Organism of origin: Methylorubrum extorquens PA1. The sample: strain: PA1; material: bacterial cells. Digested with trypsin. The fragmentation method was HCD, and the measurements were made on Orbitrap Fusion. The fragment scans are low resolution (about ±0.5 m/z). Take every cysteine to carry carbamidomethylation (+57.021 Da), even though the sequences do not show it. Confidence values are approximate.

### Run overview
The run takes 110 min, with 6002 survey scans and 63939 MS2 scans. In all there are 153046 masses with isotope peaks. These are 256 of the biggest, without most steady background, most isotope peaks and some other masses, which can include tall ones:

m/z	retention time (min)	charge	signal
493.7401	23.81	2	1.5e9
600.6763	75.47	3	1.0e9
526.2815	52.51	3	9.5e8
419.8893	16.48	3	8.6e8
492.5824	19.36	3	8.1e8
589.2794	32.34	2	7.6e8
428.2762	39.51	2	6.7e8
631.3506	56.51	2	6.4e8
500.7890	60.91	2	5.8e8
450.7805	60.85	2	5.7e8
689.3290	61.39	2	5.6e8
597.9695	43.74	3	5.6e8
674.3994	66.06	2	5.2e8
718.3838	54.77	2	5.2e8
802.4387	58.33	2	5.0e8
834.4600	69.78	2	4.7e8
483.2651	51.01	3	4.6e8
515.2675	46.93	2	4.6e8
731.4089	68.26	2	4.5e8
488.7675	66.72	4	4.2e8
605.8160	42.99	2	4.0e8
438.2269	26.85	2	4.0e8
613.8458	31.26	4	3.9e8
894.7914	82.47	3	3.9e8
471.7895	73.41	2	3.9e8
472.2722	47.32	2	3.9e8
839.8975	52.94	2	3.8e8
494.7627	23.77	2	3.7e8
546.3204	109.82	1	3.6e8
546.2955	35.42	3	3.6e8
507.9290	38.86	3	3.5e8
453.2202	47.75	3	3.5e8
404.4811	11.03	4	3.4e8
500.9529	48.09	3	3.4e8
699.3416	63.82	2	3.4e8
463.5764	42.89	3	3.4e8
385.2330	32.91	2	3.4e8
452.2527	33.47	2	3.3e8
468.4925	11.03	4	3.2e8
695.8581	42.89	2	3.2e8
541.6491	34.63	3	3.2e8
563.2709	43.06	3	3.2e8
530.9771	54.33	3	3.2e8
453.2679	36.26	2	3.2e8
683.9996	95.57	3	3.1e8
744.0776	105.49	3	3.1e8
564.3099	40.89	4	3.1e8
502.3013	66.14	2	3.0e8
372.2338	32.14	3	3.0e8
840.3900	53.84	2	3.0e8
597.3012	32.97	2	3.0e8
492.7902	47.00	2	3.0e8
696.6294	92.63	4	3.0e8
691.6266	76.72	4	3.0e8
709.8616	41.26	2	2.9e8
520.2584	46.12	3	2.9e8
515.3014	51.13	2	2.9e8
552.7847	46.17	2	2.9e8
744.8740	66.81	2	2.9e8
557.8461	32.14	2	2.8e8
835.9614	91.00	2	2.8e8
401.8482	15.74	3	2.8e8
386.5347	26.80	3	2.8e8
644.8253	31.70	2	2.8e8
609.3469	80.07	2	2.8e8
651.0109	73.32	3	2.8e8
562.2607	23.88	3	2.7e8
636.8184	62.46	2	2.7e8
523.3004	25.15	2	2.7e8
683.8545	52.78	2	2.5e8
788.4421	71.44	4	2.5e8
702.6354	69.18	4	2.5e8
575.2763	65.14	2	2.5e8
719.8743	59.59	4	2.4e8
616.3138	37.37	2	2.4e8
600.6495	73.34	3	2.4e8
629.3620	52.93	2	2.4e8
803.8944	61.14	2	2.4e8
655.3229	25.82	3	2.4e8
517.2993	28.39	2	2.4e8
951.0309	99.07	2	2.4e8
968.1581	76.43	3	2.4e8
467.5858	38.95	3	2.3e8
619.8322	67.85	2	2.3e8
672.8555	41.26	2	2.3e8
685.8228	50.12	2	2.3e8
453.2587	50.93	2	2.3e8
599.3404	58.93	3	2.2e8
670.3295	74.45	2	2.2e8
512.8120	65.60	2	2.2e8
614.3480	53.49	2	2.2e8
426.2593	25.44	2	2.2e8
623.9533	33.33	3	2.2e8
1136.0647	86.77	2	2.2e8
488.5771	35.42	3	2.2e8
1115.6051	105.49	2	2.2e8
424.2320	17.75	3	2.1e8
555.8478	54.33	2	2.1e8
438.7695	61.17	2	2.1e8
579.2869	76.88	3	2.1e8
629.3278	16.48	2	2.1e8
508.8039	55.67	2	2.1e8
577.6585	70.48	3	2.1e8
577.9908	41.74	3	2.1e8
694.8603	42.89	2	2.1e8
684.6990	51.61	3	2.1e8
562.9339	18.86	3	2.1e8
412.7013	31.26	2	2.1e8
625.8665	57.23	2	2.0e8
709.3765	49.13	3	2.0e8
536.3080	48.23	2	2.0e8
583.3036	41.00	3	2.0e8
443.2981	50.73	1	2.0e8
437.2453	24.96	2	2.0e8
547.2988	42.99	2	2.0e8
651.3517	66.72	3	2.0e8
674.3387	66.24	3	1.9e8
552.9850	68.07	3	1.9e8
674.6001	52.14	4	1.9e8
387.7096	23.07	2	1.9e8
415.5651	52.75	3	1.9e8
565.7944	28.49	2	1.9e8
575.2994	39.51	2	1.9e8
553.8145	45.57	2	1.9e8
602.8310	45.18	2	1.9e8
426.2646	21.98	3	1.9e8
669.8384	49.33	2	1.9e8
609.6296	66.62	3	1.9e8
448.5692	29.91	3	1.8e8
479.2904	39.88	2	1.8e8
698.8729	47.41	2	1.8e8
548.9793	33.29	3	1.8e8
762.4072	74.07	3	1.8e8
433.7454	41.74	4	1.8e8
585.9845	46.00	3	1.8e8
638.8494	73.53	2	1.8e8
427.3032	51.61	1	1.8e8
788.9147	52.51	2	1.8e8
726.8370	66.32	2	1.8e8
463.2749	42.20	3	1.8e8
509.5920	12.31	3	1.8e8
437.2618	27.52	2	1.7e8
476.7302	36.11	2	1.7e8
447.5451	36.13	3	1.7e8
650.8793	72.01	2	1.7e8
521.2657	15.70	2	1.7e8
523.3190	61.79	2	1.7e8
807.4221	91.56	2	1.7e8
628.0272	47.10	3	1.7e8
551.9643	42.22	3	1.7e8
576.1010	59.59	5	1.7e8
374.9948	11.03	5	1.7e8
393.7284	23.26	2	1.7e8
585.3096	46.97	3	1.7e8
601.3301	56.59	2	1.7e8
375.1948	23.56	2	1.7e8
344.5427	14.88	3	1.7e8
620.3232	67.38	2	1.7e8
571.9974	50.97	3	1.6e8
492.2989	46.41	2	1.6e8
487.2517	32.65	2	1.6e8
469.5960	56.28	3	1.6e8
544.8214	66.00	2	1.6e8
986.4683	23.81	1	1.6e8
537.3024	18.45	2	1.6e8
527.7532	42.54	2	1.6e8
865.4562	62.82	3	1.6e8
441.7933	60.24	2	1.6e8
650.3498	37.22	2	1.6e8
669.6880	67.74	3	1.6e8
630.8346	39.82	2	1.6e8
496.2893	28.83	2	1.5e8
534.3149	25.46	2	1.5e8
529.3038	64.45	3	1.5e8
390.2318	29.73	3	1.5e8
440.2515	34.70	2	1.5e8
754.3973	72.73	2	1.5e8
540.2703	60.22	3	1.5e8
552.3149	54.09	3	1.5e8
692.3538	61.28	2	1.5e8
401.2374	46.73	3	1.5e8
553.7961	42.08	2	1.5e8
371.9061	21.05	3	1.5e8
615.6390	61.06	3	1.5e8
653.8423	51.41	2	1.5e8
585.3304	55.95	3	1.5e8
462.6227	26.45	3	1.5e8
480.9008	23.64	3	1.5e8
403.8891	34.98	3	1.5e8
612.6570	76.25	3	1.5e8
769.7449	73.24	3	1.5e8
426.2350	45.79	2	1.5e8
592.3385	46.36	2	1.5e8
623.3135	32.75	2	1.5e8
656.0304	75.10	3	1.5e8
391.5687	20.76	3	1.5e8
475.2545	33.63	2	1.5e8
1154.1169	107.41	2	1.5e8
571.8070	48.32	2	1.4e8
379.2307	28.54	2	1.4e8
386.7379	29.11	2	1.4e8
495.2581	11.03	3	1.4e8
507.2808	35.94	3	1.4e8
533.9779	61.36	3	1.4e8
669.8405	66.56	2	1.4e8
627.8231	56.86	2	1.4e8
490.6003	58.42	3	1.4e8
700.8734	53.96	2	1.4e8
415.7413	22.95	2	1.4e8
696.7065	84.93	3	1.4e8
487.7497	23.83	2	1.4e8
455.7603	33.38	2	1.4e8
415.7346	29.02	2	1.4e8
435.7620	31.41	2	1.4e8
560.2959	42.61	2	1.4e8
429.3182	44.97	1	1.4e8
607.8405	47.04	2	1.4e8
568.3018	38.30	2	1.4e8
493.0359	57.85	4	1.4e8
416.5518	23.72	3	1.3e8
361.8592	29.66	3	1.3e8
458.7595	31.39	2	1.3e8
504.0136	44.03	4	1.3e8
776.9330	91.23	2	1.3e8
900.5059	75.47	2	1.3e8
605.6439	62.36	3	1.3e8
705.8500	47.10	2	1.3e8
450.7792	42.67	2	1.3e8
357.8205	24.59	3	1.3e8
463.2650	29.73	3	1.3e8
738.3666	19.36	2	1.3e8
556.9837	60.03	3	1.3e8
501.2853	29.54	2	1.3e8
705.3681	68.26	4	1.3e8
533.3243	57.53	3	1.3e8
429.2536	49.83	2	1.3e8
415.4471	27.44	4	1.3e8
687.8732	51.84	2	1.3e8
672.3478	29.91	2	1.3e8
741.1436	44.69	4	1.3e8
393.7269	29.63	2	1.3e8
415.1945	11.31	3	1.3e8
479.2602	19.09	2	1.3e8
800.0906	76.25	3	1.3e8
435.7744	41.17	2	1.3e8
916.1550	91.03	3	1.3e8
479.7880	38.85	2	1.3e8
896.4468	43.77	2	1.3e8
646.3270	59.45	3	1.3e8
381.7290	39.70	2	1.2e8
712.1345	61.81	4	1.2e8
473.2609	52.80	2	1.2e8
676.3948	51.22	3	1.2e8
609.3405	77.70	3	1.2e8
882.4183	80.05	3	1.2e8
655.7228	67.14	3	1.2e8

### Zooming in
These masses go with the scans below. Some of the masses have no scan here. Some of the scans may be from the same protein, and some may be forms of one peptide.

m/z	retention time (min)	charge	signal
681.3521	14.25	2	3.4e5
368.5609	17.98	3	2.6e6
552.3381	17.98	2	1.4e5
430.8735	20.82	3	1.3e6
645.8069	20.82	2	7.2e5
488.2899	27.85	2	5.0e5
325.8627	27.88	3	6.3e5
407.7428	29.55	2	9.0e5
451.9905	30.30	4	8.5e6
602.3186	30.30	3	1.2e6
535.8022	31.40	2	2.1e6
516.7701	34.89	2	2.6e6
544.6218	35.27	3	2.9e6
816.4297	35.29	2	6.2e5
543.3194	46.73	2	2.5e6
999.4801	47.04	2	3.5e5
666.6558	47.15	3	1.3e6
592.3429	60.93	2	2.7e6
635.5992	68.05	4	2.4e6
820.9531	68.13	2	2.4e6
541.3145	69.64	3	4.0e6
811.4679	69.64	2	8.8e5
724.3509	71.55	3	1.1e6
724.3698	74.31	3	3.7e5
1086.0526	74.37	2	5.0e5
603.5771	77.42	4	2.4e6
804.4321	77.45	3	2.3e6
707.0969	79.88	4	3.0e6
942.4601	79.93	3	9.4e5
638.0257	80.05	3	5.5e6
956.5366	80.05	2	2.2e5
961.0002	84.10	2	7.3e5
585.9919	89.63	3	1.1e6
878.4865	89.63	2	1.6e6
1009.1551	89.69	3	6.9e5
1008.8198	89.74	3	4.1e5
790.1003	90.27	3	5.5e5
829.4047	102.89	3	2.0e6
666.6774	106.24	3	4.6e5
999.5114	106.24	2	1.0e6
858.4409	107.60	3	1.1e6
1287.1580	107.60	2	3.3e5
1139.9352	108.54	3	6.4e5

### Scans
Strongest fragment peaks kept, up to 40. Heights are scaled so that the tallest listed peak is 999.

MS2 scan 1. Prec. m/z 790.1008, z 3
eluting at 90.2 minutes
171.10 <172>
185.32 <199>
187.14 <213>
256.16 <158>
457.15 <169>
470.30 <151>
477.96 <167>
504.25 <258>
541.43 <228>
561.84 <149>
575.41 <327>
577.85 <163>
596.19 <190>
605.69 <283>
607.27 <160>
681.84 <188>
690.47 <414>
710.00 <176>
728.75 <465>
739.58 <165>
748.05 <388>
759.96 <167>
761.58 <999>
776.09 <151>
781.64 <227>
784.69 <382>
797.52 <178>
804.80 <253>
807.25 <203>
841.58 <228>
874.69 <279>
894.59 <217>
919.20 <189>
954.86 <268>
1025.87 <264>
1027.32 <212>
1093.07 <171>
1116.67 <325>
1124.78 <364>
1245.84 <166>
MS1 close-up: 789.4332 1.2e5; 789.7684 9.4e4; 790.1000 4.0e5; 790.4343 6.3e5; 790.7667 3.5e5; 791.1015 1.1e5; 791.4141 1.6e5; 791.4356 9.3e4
Peptide call: LTEIDRIIAVQGNALADSLAER
Est. probability: 99%
Marked peaks:
y5: 575.41
y6: 690.47
y7: 761.58
y8: 874.69
y11: 1116.67
b6: 728.75
b7: 841.58
b8: 954.86
b8(2+): 477.96
b9: 1025.87
b10: 1124.78
b14(2+): 748.05
b15(2+): 804.80

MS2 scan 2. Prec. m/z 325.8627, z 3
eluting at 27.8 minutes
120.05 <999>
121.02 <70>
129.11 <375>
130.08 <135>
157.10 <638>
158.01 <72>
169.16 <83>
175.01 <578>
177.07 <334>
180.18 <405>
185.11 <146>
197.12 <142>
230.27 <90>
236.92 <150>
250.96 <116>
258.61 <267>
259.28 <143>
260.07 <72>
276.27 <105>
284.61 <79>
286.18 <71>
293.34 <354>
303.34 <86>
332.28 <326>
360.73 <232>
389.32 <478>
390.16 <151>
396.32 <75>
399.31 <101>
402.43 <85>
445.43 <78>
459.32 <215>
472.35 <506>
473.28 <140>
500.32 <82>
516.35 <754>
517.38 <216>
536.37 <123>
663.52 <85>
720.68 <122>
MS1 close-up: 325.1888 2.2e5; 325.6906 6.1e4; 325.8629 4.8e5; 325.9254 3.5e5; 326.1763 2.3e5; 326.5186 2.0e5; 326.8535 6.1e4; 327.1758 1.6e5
Peptide call: ALAGFGGVKR
Est. probability: 99%
Marked peaks:
y1: 175.01
y2: 303.34
y3: 402.43
y4: 459.32
y4(2+): 230.27
y5: 516.35
y5(2+): 258.61
y6: 663.52
y6(2+): 332.28
y7(2+): 360.73
y8(2+): 396.32
b2: 185.11
y2-NH3: 286.18
a2 or y1-H2O: 157.10
immonium F: 120.05

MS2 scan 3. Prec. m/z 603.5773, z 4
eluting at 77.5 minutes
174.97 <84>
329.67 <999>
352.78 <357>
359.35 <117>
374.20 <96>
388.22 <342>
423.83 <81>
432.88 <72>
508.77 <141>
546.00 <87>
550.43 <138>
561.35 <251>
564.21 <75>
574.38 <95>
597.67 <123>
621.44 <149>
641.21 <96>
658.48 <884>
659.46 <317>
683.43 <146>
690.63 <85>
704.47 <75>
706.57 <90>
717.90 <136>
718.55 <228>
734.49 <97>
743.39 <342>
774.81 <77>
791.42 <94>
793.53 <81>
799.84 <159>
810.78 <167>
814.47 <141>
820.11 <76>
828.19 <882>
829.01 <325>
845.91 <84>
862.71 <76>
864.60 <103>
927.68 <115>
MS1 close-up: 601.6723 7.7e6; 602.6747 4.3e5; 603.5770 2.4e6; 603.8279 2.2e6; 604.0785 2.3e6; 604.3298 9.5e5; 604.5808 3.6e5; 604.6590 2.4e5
Peptide call: HNALNATAALAVAHELGVPSDAIR
Est. probability: 99%
Marked peaks:
y3: 359.35
y5: 561.35
y6: 658.48
y6(2+): 329.67
y8: 814.47
y9: 927.68
y11(2+): 597.67
y14(2+): 717.90
y15(2+): 774.81
y17(2+): 845.91
y17(3+): 564.21
b5: 550.43
b6: 621.44
b8: 793.53
b9: 864.60
b9(2+): 432.88
b12(2+): 574.38
b16(2+): 799.84
b17(2+): 828.19
b7-H2O: 704.47
y6 13C: 659.46

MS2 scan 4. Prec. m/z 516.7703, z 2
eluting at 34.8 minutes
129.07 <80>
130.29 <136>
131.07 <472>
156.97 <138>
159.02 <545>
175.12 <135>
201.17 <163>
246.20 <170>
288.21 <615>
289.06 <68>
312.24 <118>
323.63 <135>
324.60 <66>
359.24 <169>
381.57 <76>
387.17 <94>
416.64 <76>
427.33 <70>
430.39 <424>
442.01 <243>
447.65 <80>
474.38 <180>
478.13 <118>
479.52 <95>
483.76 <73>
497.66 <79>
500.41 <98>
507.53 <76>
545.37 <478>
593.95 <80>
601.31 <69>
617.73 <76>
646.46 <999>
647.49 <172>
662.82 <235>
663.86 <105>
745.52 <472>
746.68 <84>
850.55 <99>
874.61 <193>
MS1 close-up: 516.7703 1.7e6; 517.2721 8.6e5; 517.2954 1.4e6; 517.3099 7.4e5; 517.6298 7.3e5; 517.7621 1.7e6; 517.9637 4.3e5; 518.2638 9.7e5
Peptide call: SAEVTDALAR
Est. probability: 99%
Marked peaks:
y1: 175.12
y2: 246.20
y4: 430.39
y5: 545.37
y6: 646.46
y7: 745.52
y8: 874.61
b2: 159.02
b3: 288.21
b4: 387.17
a2: 131.07
y3 or a4: 359.24
y6 13C: 647.49
y7 13C: 746.68

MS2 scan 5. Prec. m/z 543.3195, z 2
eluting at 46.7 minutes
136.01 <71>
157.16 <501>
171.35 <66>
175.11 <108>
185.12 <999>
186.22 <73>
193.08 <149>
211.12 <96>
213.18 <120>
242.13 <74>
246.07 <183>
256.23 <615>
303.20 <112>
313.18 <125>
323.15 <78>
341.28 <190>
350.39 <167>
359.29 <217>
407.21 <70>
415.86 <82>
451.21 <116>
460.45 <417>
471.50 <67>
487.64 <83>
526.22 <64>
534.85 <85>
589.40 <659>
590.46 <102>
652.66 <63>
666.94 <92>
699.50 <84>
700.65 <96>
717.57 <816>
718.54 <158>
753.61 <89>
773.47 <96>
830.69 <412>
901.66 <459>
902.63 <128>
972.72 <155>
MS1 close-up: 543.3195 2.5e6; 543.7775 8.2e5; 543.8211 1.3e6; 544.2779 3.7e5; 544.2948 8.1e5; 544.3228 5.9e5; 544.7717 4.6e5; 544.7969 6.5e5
Peptide call: LAALQETIAR
Est. probability: 99%
Marked peaks:
y1: 175.11
y2: 246.07
y3: 359.29
y4: 460.45
y5: 589.40
y6: 717.57
y7: 830.69
y7(2+): 415.86
y8: 901.66
y8(2+): 451.21
y9: 972.72
b2: 185.12
b3: 256.23
y6-H2O(2+): 350.39
a2: 157.16
a4 or y3-H2O: 341.28
y6-H2O or a7: 699.50
y5 13C: 590.46
y6 13C: 718.54
y8 13C: 902.63

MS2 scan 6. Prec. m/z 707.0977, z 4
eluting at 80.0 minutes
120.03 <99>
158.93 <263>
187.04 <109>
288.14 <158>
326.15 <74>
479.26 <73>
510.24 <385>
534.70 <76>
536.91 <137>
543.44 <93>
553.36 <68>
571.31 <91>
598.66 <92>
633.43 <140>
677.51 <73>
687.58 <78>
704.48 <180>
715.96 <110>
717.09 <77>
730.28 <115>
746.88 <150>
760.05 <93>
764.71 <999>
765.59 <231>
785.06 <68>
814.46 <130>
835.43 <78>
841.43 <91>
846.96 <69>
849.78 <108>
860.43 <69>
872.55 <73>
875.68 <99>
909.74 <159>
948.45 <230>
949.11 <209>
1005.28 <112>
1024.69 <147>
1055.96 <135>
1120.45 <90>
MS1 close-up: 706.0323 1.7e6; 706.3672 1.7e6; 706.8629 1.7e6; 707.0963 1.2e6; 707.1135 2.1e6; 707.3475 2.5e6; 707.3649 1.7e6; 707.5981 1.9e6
Peptide call: TGEWNGATIFDDYGHHPVEIQAVLR
Est. probability: 90%
Marked peaks:
y9: 1024.69
y13(2+): 760.05
y16(2+): 948.45
y17(2+): 1005.28
y18(2+): 1055.96
y20(3+): 746.88
y21(3+): 785.06
b14(2+): 764.71
b20(2+): 1120.45
y2 or b3: 288.14
immonium F: 120.03

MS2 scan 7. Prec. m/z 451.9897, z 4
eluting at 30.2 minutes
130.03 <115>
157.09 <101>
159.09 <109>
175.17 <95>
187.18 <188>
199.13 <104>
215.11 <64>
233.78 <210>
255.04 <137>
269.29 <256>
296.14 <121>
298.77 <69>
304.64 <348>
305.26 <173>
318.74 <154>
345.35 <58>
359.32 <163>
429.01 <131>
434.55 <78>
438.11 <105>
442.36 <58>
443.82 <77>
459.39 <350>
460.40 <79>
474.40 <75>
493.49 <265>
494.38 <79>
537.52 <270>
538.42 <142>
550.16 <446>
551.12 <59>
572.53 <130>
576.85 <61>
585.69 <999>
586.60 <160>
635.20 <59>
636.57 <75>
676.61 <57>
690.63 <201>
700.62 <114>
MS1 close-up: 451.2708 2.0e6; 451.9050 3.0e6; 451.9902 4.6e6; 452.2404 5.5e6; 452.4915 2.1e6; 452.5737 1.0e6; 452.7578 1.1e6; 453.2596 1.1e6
Peptide call: GHRDAVALERPEDLAR
Est. probability: 99%
Marked peaks:
y1: 175.17
y3: 359.32
y4: 474.40
y6: 700.62
y7(2+): 429.01
y8(2+): 493.49
y9(2+): 550.16
y10(2+): 585.69
y11(2+): 635.20
b4(2+): 233.78
b5: 537.52
b5(2+): 269.29
b6: 636.57

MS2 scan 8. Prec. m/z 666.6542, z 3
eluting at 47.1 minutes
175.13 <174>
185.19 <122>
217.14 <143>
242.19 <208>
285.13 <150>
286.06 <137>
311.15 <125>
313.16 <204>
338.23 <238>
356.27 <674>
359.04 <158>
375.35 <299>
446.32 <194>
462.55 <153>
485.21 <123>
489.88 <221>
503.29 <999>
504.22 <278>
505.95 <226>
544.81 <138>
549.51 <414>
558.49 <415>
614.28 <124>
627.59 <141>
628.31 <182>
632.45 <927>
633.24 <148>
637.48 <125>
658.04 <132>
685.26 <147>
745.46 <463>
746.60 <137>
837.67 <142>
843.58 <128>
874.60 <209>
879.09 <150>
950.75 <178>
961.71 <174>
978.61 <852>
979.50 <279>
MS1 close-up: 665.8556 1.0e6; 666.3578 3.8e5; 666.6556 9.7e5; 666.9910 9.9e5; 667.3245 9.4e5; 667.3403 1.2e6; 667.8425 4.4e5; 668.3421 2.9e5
Peptide call: GAIAGSHENLSSELEGAAER
Est. probability: 99%
Marked peaks:
y1: 175.13
y3: 375.35
y4: 446.32
y5: 503.29
y6: 632.45
y7: 745.46
y8: 874.60
y9: 961.71
y16(2+): 843.58
y17(2+): 879.09
b3: 242.19
b4: 313.16
b13(2+): 627.59
y6-H2O: 614.28
y5 13C: 504.22
y7 13C: 746.60

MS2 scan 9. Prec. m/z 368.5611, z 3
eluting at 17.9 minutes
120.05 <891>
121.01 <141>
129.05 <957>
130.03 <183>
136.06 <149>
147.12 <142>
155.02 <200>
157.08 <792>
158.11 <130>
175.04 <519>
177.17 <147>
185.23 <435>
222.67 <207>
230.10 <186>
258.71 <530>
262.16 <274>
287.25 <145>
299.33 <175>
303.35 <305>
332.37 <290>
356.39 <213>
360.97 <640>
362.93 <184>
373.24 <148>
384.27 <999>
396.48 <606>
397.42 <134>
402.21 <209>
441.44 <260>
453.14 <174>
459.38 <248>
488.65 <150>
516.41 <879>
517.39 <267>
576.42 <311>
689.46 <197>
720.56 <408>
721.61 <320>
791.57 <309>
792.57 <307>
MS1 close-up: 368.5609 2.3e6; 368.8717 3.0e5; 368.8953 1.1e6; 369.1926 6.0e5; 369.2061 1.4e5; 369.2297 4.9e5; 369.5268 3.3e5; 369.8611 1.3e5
Compared with scan 2, this peptide measures about 128.10 Da heavier. Recurring here: that scan's y2, y3, y4, y5, y5(2+), y6(2+), y7(2+) and y8(2+). Shifted by that mass: that scan's y6 to 791.57 (y8 here).
Peptide call: KALAGFGGVKR
Est. probability: 99%
Marked peaks:
y1: 175.04
y2: 303.35
y3: 402.21
y4: 459.38
y5: 516.41
y5(2+): 258.71
y6(2+): 332.37
y7: 720.56
y7(2+): 360.97
y8: 791.57
y8(2+): 396.48
y9(2+): 453.14
y10(2+): 488.65
b4: 384.27
b5: 441.44
a4: 356.39
b3(2+) or y1-H2O: 157.08
precursor-H2O(3+): 362.93
immonium F: 120.05
y5 13C: 517.39

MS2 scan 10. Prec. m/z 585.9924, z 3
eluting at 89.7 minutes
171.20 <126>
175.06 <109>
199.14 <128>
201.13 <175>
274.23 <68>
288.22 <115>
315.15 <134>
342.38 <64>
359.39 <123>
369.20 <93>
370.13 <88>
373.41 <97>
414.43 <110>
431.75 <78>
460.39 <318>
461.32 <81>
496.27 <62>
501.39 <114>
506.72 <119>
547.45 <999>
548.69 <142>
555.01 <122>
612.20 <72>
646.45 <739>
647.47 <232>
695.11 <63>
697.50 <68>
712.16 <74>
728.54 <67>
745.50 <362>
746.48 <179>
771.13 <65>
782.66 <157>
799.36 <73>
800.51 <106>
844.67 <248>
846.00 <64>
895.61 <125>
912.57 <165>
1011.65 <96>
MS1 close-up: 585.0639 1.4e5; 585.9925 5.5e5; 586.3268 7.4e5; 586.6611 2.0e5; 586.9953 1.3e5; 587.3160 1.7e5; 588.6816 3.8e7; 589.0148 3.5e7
Peptide call: AENVENAALVVVSTAIR
Est. probability: 99%
Marked peaks:
y2: 288.22
y3: 359.39
y4: 460.39
y5: 547.45
y5(2+): 274.23
y6: 646.45
y7: 745.50
y7(2+): 373.41
y8: 844.67
b2: 201.13
b3: 315.15
b8: 799.36
b9: 912.57
b10: 1011.65
y3-NH3: 342.38
b16-H2O(2+): 782.66
b10(2+) or y10-NH3(2+): 506.72
y4 13C: 461.32
y6 13C: 647.47
y7 13C: 746.48

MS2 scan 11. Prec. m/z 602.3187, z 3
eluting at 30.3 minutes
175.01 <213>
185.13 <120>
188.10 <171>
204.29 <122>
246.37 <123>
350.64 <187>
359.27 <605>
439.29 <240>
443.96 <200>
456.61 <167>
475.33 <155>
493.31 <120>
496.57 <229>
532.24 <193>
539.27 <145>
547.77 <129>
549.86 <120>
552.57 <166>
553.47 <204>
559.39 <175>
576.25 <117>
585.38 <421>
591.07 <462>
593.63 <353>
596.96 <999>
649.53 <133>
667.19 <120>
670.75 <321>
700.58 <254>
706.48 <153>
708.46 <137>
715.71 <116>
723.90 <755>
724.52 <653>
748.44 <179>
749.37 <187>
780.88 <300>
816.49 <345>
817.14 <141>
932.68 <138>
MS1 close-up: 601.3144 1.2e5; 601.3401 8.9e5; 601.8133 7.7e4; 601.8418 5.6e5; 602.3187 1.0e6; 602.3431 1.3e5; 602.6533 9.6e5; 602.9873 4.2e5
Same neutral mass as scan 7, at another charge and at about the same time. Shared peaks include scan 7's y1, y3, y6, y8(2+), y9(2+) and y10(2+).
Peptide call: GHRDAVALERPEDLAR
Est. probability: 99%
Marked peaks:
y1: 175.01
y2: 246.37
y3: 359.27
y6: 700.58
y8(2+): 493.31
y9(2+): 549.86
y10(2+): 585.38
y12(2+): 670.75
b9(2+): 475.33
b10(2+): 553.47
b13(2+): 723.90
b14(2+): 780.88

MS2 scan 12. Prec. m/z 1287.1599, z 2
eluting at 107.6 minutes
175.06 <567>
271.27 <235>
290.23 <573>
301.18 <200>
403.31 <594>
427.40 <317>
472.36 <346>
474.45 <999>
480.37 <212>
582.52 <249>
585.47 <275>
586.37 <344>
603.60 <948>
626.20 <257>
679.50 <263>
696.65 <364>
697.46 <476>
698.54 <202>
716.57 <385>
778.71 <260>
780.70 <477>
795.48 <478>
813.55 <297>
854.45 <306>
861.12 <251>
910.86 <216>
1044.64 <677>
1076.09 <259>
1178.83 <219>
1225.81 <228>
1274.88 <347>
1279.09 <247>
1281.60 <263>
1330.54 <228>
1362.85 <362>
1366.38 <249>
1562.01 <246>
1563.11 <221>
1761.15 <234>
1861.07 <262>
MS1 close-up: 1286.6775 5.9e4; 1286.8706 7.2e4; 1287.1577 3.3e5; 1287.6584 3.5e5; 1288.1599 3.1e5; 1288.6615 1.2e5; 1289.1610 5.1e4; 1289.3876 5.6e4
Peptide call: TLADNAGAVAQSLSETGTGLIEALDR
Est. probability: 90%
Marked peaks:
y1: 175.06
y2: 290.23
y3: 403.31
y4: 474.45
y5: 603.60
y6: 716.57
y10: 1044.64
y12: 1274.88
y15: 1562.01
y17: 1761.15
b6: 586.37
b9: 813.55
y5-H2O: 585.47
b7-NH3: 626.20
b8-NH3: 697.46
b9-H2O: 795.48
b14-H2O: 1281.60
precursor-NH3(2+): 1279.09
b8-NH3 13C: 698.54
y15 13C: 1563.11

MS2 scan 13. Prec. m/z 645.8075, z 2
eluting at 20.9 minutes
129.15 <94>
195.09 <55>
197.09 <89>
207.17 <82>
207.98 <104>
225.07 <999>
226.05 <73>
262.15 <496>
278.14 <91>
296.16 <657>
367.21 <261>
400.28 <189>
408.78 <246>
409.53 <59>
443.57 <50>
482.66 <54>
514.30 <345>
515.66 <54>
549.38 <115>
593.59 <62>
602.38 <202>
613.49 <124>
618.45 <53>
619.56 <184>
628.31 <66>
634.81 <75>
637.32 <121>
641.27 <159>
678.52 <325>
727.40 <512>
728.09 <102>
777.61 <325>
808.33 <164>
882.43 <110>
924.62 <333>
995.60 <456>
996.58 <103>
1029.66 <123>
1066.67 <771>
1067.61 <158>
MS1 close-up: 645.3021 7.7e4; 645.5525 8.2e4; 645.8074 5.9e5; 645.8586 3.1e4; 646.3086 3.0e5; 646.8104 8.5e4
Peptide call: SHAAFVETADSR
Est. probability: 99%
Marked peaks:
y2: 262.15
y5: 549.38
y6: 678.52
y7: 777.61
y8: 924.62
y9: 995.60
y10: 1066.67
y11(2+): 602.38
b2: 225.07
b3: 296.16
b4: 367.21
b5: 514.30
b6: 613.49
b10: 1029.66
b10(2+): 515.66
y11-H2O(2+): 593.59
b2-H2O: 207.17
b3-H2O: 278.14
a2: 197.09
y9 13C: 996.58
y10 13C: 1067.61

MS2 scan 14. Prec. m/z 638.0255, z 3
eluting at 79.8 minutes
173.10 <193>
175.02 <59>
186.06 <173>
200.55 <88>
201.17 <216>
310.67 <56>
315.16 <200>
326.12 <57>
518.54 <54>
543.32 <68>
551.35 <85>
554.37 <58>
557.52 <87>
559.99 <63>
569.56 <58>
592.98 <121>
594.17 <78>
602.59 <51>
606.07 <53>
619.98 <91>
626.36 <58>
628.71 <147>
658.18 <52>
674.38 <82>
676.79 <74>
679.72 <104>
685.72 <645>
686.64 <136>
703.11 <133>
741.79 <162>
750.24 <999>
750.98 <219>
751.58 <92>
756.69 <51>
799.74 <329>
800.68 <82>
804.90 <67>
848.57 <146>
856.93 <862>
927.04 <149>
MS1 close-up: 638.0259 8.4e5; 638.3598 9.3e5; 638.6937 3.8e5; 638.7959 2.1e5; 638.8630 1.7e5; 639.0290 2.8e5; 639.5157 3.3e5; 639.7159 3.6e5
Peptide call: AENVENAALVVVSTAIRR
Est. probability: 99%
Marked peaks:
y1: 175.02
y10(2+): 557.52
y11(2+): 592.98
y12(2+): 628.71
y13(2+): 685.72
y14(2+): 750.24
y15(2+): 799.74
y16(2+): 856.93
b2: 201.17
b3: 315.16
b5: 543.32
a2: 173.10

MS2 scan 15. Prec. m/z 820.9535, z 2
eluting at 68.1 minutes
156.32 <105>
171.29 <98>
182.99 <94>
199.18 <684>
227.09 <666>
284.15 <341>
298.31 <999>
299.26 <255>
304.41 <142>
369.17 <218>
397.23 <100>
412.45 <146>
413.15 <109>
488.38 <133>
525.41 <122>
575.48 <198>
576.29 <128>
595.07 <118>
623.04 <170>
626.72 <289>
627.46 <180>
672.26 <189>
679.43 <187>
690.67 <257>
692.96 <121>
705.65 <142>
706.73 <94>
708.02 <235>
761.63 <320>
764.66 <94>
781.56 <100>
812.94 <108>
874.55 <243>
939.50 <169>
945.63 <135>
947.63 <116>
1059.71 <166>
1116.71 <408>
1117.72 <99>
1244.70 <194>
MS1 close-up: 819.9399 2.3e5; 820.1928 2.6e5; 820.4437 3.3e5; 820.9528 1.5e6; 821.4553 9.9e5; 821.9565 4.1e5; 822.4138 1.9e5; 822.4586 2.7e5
Relative to scan 1, this peptide measures about 727.39 Da lighter. Shared peaks include scan 1's y5, y7, y8 and y11. Moved by the same mass: that scan's b9 to 298.31 (b3 here).
Peptide call: IIAVQGNALADSLAER
Est. probability: 99%
Marked peaks:
y2: 304.41
y4: 488.38
y5: 575.48
y7: 761.63
y8: 874.55
y9: 945.63
y10: 1059.71
y11: 1116.71
y12: 1244.70
y12(2+): 623.04
y14(2+): 708.02
y15(2+): 764.66
b3: 298.31
b5: 525.41
b7-NH3: 679.43
a2: 199.18
y11 13C: 1117.72

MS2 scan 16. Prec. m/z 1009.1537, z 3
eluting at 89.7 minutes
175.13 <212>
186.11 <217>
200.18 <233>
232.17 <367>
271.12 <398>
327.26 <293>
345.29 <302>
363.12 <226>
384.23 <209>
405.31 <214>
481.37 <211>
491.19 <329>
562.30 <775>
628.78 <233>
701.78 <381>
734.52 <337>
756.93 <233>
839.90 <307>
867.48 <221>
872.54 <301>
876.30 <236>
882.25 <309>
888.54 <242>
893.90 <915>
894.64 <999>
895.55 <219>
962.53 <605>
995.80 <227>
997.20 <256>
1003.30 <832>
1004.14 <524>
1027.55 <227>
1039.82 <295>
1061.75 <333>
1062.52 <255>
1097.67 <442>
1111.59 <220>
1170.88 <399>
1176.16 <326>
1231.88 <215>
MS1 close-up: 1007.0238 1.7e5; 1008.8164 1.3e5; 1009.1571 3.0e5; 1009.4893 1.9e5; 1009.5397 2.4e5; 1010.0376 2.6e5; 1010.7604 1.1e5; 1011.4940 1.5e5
Peptide call: QAALAETFDERQN[+0.9840]AYAALVDDGIAQMGR
Est. probability: 65%
Other candidates: QAALAETFDERQ[+0.9840]NAYAALVDDGIAQMGR (15%); QAALAETFDERQNAYAALVDDGIAQMGR picked at isotope +1 (15%)
Marked peaks for the first candidate:
y1: 175.13
y2: 232.17
y3: 363.12
y4: 491.19
y5: 562.30
y9: 962.53
y10: 1061.75
y19(2+): 1039.82
y20(2+): 1097.67
y21(2+): 1170.88
b2: 200.18
b3: 271.12
b4: 384.23
b22(2+): 1176.16
y3-H2O: 345.29
y17-H2O(2+): 888.54
precursor-H2O(3+): 1003.30

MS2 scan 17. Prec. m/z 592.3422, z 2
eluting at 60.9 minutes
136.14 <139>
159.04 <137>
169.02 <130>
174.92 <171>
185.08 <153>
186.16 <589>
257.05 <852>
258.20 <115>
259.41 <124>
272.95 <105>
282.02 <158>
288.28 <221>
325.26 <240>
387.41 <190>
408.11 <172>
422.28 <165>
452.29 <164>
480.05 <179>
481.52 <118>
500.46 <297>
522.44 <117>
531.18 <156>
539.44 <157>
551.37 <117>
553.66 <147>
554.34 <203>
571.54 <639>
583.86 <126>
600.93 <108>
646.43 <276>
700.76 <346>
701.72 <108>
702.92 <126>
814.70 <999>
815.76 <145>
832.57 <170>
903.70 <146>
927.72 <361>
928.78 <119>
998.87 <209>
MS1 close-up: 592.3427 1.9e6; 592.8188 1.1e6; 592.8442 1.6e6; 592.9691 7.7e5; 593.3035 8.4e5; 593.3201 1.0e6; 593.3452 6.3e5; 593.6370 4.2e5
Peptide call: ANALNEALVLR
Est. probability: 99%
Marked peaks:
y2: 288.28
y3: 387.41
y4: 500.46
y5: 571.54
y6: 700.76
y7: 814.70
y7(2+): 408.11
y8: 927.72
y9: 998.87
b2: 186.16
b3: 257.05
b2-NH3: 169.02
y6 13C: 701.72
y7 13C: 815.76
y8 13C: 928.78

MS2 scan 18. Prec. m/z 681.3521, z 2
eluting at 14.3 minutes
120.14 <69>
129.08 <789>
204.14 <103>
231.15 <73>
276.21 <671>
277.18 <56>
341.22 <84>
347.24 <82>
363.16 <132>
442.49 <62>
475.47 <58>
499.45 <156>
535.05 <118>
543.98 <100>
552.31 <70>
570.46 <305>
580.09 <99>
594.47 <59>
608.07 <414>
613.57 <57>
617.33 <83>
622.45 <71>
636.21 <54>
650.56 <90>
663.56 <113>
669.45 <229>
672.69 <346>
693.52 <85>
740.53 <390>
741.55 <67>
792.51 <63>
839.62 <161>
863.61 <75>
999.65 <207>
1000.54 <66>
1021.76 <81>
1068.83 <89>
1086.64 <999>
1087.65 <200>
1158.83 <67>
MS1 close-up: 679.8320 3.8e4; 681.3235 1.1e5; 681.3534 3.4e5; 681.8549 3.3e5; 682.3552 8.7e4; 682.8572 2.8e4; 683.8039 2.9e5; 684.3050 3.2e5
Peptide call: FKSCVAVAGTHGK
Est. probability: 99%
Marked peaks:
y2: 204.14
y3: 341.22
y4: 442.49
y5: 499.45
y6: 570.46
y7: 669.45
y8: 740.53
y9: 839.62
y10: 999.65
y11: 1086.64
y11(2+): 543.98
y12(2+): 608.07
b2: 276.21
b3: 363.16
b5: 622.45
b6: 693.52
b6(2+): 347.24
b7: 792.51
b8: 863.61
b10: 1021.76
b11: 1158.83
b11(2+): 580.09
y1-H2O: 129.08
y6-H2O: 552.31
y11-H2O(2+): 535.05
a5: 594.47
precursor-H2O(2+): 672.69
y8 13C: 741.55
y10 13C: 1000.54
y11 13C: 1087.65

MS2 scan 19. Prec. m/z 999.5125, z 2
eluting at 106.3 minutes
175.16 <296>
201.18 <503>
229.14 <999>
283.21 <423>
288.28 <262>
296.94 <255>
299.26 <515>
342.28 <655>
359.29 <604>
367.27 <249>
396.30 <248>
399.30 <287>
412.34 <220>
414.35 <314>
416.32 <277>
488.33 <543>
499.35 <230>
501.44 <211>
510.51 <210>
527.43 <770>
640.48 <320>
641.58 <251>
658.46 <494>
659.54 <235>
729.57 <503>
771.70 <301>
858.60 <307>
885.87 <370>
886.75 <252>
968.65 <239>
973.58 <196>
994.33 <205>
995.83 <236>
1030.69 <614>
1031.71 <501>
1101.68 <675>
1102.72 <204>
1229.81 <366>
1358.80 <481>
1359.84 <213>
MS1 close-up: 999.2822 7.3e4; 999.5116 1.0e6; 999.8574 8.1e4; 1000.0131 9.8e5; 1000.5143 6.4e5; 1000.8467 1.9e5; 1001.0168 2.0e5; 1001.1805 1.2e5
Peptide call: DLLGQIEQAGDEAGLEALR
Est. probability: 99%
Marked peaks:
y1: 175.16
y2: 288.28
y3: 359.29
y4: 488.33
y6: 658.46
y7: 729.57
y8: 858.60
y9: 973.58
y10: 1030.69
y11: 1101.68
y12: 1229.81
y13: 1358.80
y17(2+): 885.87
b2: 229.14
b3: 342.28
b4: 399.30
b5: 527.43
b6: 640.48
b9: 968.65
a2: 201.18
a5: 499.35
y6 13C: 659.54
y10 13C: 1031.71
y11 13C: 1102.72
y13 13C: 1359.84

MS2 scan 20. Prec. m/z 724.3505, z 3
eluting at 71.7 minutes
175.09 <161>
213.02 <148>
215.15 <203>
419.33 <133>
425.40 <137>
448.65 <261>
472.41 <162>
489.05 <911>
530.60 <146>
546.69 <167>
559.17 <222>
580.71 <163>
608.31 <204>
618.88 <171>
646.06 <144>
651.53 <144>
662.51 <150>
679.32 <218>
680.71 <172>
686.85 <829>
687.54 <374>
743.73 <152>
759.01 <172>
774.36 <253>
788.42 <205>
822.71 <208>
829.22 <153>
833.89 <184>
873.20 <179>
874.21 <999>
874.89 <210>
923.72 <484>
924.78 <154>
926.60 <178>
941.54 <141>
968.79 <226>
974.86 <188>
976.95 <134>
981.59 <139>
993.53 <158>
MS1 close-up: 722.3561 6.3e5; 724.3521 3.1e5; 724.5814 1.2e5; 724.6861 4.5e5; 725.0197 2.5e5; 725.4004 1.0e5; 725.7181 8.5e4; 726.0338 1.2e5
Peptide call: LPDVGDSDPLADPFSEAGGRR
Est. probability: 90%
Marked peaks:
y1: 175.09
y9(2+): 489.05
y10(2+): 546.69
y17(2+): 874.21
y18(2+): 923.72
b4: 425.40
y13(2+) or y20(3+): 686.85

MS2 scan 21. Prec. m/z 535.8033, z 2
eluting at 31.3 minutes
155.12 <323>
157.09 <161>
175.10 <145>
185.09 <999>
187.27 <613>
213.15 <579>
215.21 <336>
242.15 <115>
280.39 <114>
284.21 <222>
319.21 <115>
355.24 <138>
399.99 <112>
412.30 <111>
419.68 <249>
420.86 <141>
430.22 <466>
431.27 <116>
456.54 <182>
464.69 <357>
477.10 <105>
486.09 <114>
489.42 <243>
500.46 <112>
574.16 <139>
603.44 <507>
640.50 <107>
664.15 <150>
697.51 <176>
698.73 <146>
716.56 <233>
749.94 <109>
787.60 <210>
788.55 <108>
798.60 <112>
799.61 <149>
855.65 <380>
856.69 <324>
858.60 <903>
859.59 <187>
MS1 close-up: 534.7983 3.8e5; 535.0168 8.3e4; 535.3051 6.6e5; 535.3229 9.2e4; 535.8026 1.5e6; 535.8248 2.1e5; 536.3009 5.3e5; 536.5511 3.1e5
Peptide call: IVAAINGAGER
Est. probability: 99%
Marked peaks:
y1: 175.10
y5: 489.42
y6: 603.44
y7: 716.56
y8: 787.60
y9: 858.60
y9(2+): 430.22
b2: 213.15
b3: 284.21
b4: 355.24
a2: 185.09
y8 13C: 788.55
y9 13C: 859.59

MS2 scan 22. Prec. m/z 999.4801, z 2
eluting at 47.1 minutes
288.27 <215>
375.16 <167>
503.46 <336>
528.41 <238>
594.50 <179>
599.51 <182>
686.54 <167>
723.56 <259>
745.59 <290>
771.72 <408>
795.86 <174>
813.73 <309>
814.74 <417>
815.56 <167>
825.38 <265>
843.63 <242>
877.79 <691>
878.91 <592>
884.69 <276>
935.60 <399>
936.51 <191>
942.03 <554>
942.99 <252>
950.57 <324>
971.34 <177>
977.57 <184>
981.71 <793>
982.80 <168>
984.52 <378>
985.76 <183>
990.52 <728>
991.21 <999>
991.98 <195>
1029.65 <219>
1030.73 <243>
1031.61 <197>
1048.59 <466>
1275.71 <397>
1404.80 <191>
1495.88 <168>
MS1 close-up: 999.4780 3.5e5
Same neutral mass as scan 8, at another charge and at about the same time. The peaks in common include that scan's y3, y5, y7 and y16(2+).
Peptide call: GAIAGSHENLSSELEGAAER
Est. probability: 99%
Marked peaks:
y3: 375.16
y5: 503.46
y7: 745.59
y10: 1048.59
y12: 1275.71
y13: 1404.80
y14(2+): 771.72
y16(2+): 843.63
y18(2+): 935.60
y19(2+): 971.34
b7: 594.50
b8: 723.56
b10: 950.57
b15: 1495.88
y10-H2O: 1030.73
precursor-H2O(2+): 990.52
y10-H2O 13C: 1031.61

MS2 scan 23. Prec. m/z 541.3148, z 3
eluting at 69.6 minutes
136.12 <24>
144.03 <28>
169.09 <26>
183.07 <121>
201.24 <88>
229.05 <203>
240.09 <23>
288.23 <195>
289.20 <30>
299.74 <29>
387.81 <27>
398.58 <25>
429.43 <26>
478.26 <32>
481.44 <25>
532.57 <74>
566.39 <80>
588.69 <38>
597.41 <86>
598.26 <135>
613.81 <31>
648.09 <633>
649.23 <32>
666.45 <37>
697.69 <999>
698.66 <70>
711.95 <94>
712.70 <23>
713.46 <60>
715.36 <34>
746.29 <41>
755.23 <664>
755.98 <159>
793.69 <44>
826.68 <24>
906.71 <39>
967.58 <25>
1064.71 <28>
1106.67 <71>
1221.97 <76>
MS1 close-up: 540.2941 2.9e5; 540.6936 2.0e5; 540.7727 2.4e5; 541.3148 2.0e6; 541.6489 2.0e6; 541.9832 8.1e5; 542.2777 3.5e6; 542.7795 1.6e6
Peptide call: IDVTLPLREAPEIR
Est. probability: 90%
Marked peaks:
y2: 288.23
y10(2+): 597.41
y11(2+): 648.09
y12(2+): 697.69
y13(2+): 755.23
b2: 229.05
b4: 429.43
b13-H2O(2+): 715.36
a2: 201.24

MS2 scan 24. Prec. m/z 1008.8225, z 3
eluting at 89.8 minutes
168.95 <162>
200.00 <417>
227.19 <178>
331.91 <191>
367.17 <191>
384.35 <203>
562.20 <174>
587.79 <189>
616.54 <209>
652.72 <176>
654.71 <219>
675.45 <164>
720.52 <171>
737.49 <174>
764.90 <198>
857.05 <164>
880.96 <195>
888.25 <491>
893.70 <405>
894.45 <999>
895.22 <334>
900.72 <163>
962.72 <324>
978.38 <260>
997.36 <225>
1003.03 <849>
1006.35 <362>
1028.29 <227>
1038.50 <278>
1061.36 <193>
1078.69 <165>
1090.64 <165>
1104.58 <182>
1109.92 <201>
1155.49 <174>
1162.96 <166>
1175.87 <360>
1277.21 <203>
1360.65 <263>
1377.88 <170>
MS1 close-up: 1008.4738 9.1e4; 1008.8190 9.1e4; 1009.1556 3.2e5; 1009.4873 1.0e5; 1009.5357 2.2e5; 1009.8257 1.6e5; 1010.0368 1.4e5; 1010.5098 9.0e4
Peptide call: QAALAETFDERQNAYAALVDDGIAQMGR
Est. probability: 90%
Marked peaks:
y5: 562.20
y6: 675.45
y9: 962.72
y10: 1061.36
y11(2+): 587.79
y25(2+): 1377.88
b2: 200.00
b4: 384.35
b12: 1360.65
b22(2+): 1175.87
b4-NH3 or y7(2+): 367.17
precursor-H2O(3+): 1003.03

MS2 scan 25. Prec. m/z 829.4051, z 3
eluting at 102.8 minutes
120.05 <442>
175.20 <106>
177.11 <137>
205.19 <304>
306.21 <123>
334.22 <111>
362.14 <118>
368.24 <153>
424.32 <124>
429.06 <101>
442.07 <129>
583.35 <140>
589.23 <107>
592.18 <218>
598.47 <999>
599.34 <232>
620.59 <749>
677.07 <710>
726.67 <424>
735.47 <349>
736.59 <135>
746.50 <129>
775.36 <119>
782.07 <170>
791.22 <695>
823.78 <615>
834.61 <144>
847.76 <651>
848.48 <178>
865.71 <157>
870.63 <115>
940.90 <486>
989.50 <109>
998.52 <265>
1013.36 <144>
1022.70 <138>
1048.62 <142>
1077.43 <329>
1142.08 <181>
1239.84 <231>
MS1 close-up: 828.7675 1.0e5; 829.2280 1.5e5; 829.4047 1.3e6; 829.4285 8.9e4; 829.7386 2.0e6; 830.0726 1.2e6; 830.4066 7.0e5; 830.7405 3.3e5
Peptide call: FGEGTDWLEVLGCGMVHPNVLR
Est. probability: 99%
Marked peaks:
y1: 175.20
y5: 598.47
y6: 735.47
y6(2+): 368.24
y7: 834.61
y9: 1022.70
y10(2+): 592.18
y11: 1239.84
y11(2+): 620.59
y12(2+): 677.07
y13(2+): 726.67
y14(2+): 791.22
y15(2+): 847.76
y16(2+): 940.90
y18(2+): 1048.62
y19(2+): 1077.43
b2: 205.19
b3: 334.22
y14-H2O(2+): 782.07
b6-H2O: 589.23
b7-H2O: 775.36
a2: 177.11
a3: 306.21
precursor-H2O(3+): 823.78
immonium F: 120.05
y5 13C: 599.34
y6 13C: 736.59

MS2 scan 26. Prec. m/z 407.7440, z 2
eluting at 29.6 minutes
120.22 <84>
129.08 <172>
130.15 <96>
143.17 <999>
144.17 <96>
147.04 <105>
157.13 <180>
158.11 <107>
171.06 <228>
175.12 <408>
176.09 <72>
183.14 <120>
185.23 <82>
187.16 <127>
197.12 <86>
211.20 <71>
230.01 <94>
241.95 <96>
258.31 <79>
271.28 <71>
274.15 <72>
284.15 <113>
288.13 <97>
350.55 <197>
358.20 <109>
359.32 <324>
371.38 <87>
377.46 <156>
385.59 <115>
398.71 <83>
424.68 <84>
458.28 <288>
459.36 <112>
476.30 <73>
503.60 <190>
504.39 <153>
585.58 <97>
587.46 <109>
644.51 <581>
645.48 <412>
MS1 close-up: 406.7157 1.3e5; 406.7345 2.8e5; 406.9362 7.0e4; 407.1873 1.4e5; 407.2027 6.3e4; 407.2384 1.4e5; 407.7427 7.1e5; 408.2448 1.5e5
Peptide call: AVGEVAIR
Est. probability: 95%
Marked peaks:
y1: 175.12
y2: 288.13
y3: 359.32
y4: 458.28
y5: 587.46
y6: 644.51
b2: 171.06
y1-H2O: 157.13
y2-NH3: 271.28
b3-NH3: 211.20
a2: 143.17
precursor-H2O(2+): 398.71
y4 13C: 459.36

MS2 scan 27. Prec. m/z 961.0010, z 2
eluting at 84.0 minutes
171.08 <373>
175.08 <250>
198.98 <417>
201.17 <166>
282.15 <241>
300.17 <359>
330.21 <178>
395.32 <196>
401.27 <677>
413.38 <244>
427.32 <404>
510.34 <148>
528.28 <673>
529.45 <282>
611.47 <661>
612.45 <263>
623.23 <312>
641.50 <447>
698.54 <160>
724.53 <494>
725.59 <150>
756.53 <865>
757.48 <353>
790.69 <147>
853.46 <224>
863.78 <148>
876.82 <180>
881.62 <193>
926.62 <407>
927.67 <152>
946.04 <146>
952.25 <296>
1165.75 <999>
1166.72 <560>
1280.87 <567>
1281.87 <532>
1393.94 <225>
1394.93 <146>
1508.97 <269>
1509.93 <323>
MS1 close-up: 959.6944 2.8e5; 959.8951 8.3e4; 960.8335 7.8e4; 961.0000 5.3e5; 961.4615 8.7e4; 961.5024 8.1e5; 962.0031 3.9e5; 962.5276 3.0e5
Peptide call: TPTLDIDPAASDLPLPER
Est. probability: 99%
Marked peaks:
y1: 175.08
y3: 401.27
y5: 611.47
y6: 724.53
y8: 926.62
y11: 1165.75
y12: 1280.87
y13: 1393.94
y14: 1508.97
b3: 300.17
b4: 413.38
b5: 528.28
b6: 641.50
b7: 756.53
b8: 853.46
b3-H2O: 282.15
b4-H2O: 395.32
b5-H2O: 510.34
a2: 171.08
precursor-H2O(2+): 952.25
b5 13C: 529.45
y5 13C: 612.45
y6 13C: 725.59
b7 13C: 757.48
y8 13C: 927.67
y11 13C: 1166.72
y12 13C: 1281.87
y13 13C: 1394.93

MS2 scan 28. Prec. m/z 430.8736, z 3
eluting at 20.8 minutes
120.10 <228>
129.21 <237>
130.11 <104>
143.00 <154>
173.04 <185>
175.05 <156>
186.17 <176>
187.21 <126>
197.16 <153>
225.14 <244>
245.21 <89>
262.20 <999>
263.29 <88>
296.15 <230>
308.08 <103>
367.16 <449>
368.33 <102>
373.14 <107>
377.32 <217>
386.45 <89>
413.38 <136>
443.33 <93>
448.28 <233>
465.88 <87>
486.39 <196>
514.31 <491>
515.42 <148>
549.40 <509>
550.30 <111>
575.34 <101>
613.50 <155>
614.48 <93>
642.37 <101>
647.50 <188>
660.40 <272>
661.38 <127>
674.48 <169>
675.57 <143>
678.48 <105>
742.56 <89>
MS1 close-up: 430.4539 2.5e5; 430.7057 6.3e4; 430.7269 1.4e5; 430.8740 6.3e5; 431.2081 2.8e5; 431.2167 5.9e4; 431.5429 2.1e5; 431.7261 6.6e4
Same neutral mass as scan 13, in a different charge state and at about the same time. The peaks in common include scan 13's b2, b3, b4, b5, b6, y2, y5 and y6.
Peptide call: SHAAFVETADSR
Est. probability: 99%
Marked peaks:
y1: 175.05
y2: 262.20
y3: 377.32
y4: 448.28
y5: 549.40
y6: 678.48
b2: 225.14
b3: 296.15
b4: 367.16
b5: 514.31
b6: 613.50
b7: 742.56
y2-NH3: 245.21
b8-H2O(2+): 413.38
a2: 197.16
immonium F: 120.10
b4 13C: 368.33
y5 13C: 550.30

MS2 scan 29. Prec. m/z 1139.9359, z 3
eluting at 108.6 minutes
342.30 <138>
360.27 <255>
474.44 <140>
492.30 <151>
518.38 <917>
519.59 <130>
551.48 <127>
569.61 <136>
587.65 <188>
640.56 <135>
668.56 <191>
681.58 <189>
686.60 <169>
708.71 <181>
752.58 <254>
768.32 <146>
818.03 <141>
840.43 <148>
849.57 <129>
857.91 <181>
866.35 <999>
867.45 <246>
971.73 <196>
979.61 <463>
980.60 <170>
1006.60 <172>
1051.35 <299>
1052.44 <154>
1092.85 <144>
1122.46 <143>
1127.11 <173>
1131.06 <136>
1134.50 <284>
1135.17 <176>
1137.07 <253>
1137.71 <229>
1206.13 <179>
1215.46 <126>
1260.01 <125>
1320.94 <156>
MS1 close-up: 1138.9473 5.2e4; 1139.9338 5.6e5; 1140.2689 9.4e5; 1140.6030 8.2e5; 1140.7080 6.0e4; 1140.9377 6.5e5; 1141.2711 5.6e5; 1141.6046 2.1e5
Peptide call: TTTTSLVATLLDAGNLDPTVINGGIINAYGTNAR
Est. probability: 90%
Marked peaks:
y3: 360.27
y5: 518.38
y6: 681.58
y7: 752.58
y9: 979.61
y13: 1320.94
y24(2+): 1215.46
b5: 492.30
b23(2+): 1135.17
y3-H2O: 342.30
y8-NH3: 849.57
b5-H2O: 474.44
b7-H2O: 686.60
y17(2+) or y8: 866.35
y10 or y22-NH3(2+): 1092.85
y9 13C: 980.60

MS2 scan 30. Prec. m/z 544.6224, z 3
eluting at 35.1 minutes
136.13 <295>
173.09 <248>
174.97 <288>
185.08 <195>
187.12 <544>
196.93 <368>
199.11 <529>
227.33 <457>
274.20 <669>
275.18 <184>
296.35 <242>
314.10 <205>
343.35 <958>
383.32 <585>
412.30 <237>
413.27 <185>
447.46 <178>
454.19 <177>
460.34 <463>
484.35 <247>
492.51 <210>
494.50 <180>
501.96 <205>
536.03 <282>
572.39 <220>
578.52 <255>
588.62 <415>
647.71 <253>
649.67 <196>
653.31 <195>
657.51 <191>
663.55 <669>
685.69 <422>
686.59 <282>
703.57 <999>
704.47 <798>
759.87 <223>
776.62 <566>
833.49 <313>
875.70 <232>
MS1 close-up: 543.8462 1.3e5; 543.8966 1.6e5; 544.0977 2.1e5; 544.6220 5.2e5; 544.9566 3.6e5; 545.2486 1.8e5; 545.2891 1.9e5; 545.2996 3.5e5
Peptide call: RIITYGENPQADVR
Est. probability: 99%
Marked peaks:
y2: 274.20
y4: 460.34
y6(2+): 343.35
b3: 383.32
b4: 484.35
b7: 833.49
immonium Y: 136.13

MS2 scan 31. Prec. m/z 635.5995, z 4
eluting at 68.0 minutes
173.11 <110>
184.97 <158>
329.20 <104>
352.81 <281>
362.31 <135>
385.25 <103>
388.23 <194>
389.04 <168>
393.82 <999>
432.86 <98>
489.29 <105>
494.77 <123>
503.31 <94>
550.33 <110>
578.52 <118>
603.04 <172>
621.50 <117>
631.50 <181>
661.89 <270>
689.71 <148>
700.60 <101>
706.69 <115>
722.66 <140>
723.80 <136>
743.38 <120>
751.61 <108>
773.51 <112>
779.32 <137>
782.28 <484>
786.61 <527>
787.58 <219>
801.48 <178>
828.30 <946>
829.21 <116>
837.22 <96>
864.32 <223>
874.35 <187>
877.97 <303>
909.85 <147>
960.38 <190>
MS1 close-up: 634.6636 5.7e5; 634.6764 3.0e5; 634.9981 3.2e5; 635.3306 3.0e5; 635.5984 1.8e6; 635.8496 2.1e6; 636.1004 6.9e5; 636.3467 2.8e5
Against scan 3, the neutral mass is about 128.09 Da heavier. Recurring here: scan 3's b5, b6, b9(2+) and b17(2+). Shifted by that mass, divided by the ion's charge: that scan's y5 to 689.71 (y6 here), y6 to 786.61 (y7 here), y6(2+) to 393.82 (y7(2+) here), y14(2+) to 782.28 (y15(2+) here), y17(2+) to 909.85 (y18(2+) here).
Peptide call: HNALNATAALAVAHELGVPSDAIRK
Est. probability: 90%
Marked peaks:
y6: 689.71
y7: 786.61
y7(2+): 393.82
y15(2+): 782.28
y17(2+): 874.35
y18(2+): 909.85
y19(2+): 960.38
b5: 550.33
b6: 621.50
b7: 722.66
b9(2+): 432.86
b15(2+): 743.38
b17(2+): 828.30
precursor-H2O(4+): 631.50
y7 13C: 787.58

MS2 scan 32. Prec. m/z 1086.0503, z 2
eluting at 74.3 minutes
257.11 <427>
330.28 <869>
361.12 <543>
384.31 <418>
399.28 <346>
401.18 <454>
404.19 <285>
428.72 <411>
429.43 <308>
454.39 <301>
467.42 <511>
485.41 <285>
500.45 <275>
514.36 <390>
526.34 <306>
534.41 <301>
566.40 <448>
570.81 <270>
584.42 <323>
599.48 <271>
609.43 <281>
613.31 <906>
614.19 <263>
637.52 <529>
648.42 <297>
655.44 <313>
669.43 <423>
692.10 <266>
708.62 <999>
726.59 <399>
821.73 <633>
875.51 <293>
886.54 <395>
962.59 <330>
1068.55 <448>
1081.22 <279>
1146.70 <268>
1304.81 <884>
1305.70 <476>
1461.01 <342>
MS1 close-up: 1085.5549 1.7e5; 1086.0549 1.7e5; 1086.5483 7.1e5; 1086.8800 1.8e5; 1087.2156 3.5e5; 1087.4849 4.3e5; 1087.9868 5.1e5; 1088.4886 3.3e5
Peptide call: VDDVIAVQGGALASNLDTAGER
Est. probability: 90%
Marked peaks:
y3: 361.12
y6: 648.42
y8: 875.51
y9: 962.59
y11: 1146.70
y12(2+): 609.43
b3: 330.28
b4: 429.43
b6: 613.31
a5: 514.36
b6 13C: 614.19

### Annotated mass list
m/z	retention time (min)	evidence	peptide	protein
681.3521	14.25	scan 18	FKSCVAVAGTHGK	murC
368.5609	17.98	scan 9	KALAGFGGVKR	murC
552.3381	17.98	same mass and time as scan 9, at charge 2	KALAGFGGVKR	murC
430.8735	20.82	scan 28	SHAAFVETADSR	Apolipoprotein A1/A4/E (A0AAX3WDI4)
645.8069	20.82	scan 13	SHAAFVETADSR	Apolipoprotein A1/A4/E (A0AAX3WDI4)
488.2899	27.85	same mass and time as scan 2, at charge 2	ALAGFGGVKR	murC
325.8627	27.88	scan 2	ALAGFGGVKR	murC
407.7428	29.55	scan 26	AVGEVAIR	Apolipoprotein A1/A4/E (A0AAX3WDI4)
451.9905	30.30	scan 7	GHRDAVALERPEDLAR	murC
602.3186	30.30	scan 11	GHRDAVALERPEDLAR	murC
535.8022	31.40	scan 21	IVAAINGAGER	Apolipoprotein A1/A4/E (A0AAX3WDI4)
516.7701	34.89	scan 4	SAEVTDALAR	Apolipoprotein A1/A4/E (A0AAX3WDI4)
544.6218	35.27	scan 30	RIITYGENPQADVR	murC
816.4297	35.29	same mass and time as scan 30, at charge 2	RIITYGENPQADVR	murC
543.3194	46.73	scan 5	LAALQETIAR	Apolipoprotein A1/A4/E (A0AAX3WDI4)
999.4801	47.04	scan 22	GAIAGSHENLSSELEGAAER	Apolipoprotein A1/A4/E (A0AAX3WDI4)
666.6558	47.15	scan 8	GAIAGSHENLSSELEGAAER	Apolipoprotein A1/A4/E (A0AAX3WDI4)
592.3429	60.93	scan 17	ANALNEALVLR	Apolipoprotein A1/A4/E (A0AAX3WDI4)
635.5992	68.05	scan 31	HNALNATAALAVAHELGVPSDAIRK	murC
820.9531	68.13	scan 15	IIAVQGNALADSLAER	Apolipoprotein A1/A4/E (A0AAX3WDI4)
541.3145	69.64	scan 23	IDVTLPLREAPEIR	pheS
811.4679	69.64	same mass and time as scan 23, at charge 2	IDVTLPLREAPEIR	pheS
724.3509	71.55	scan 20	LPDVGDSDPLADPFSEAGGRR	Apolipoprotein A1/A4/E (A0AAX3WDI4)
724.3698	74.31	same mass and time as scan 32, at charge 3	VDDVIAVQGGALASNLDTAGER	Apolipoprotein A1/A4/E (A0AAX3WDI4)
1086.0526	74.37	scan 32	VDDVIAVQGGALASNLDTAGER	Apolipoprotein A1/A4/E (A0AAX3WDI4)
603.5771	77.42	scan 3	HNALNATAALAVAHELGVPSDAIR	murC
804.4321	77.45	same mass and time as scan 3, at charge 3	HNALNATAALAVAHELGVPSDAIR	murC
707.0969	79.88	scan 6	TGEWNGATIFDDYGHHPVEIQAVLR	murC
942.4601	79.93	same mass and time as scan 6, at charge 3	TGEWNGATIFDDYGHHPVEIQAVLR	murC
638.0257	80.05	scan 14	AENVENAALVVVSTAIRR	murC
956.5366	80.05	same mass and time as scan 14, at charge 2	AENVENAALVVVSTAIRR	murC
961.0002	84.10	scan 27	TPTLDIDPAASDLPLPER	Apolipoprotein A1/A4/E (A0AAX3WDI4)
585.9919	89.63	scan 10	AENVENAALVVVSTAIR	murC
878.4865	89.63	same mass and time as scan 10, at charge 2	AENVENAALVVVSTAIR	murC
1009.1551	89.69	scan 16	QAALAETFDERQN[+0.9840]AYAALVDDGIAQMGR (modification uncertain)	a variant or close relative of Apolipoprotein A1/A4/E (A0AAX3WDI4)
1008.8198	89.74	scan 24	QAALAETFDERQNAYAALVDDGIAQMGR	a variant or close relative of Apolipoprotein A1/A4/E (A0AAX3WDI4)
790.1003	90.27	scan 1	LTEIDRIIAVQGNALADSLAER	Apolipoprotein A1/A4/E (A0AAX3WDI4)
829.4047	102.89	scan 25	FGEGTDWLEVLGCGMVHPNVLR	pheS
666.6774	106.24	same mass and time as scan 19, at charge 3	DLLGQIEQAGDEAGLEALR	pheS
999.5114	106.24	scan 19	DLLGQIEQAGDEAGLEALR	pheS
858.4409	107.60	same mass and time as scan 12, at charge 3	TLADNAGAVAQSLSETGTGLIEALDR	Apolipoprotein A1/A4/E (A0AAX3WDI4)
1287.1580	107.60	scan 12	TLADNAGAVAQSLSETGTGLIEALDR	Apolipoprotein A1/A4/E (A0AAX3WDI4)
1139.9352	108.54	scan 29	TTTTSLVATLLDAGNLDPTVINGGIINAYGTNAR	murC

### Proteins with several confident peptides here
- Scans 1, 4, 5, 8, 12, 13, 15, 16, 17, 20, 21, 22, 24, 26, 27, 28 and 32: 14 peptides of Apolipoprotein A1/A4/E (KEC54_25680, A0AAX3WDI4, Methylorubrum extorquens) or of its close relatives.
- Scans 2, 3, 6, 7, 9, 10, 11, 14, 18, 29, 30 and 31: 11 peptides of UDP-N-acetylmuramate--L-alanine ligase (murC, A9VWV4, Methylorubrum extorquens). These scans cover residues 61-78, 106-152, 234-247, 286-320, 325-349 and 417-432 of its 468 residues.
- Scans 19, 23 and 25: 3 peptides of Phenylalanine--tRNA ligase alpha subunit (pheS, A0A2N9AUF0, Methylorubrum extorquens). These scans cover residues 9-27, 91-104 and 277-298 of its 359 residues.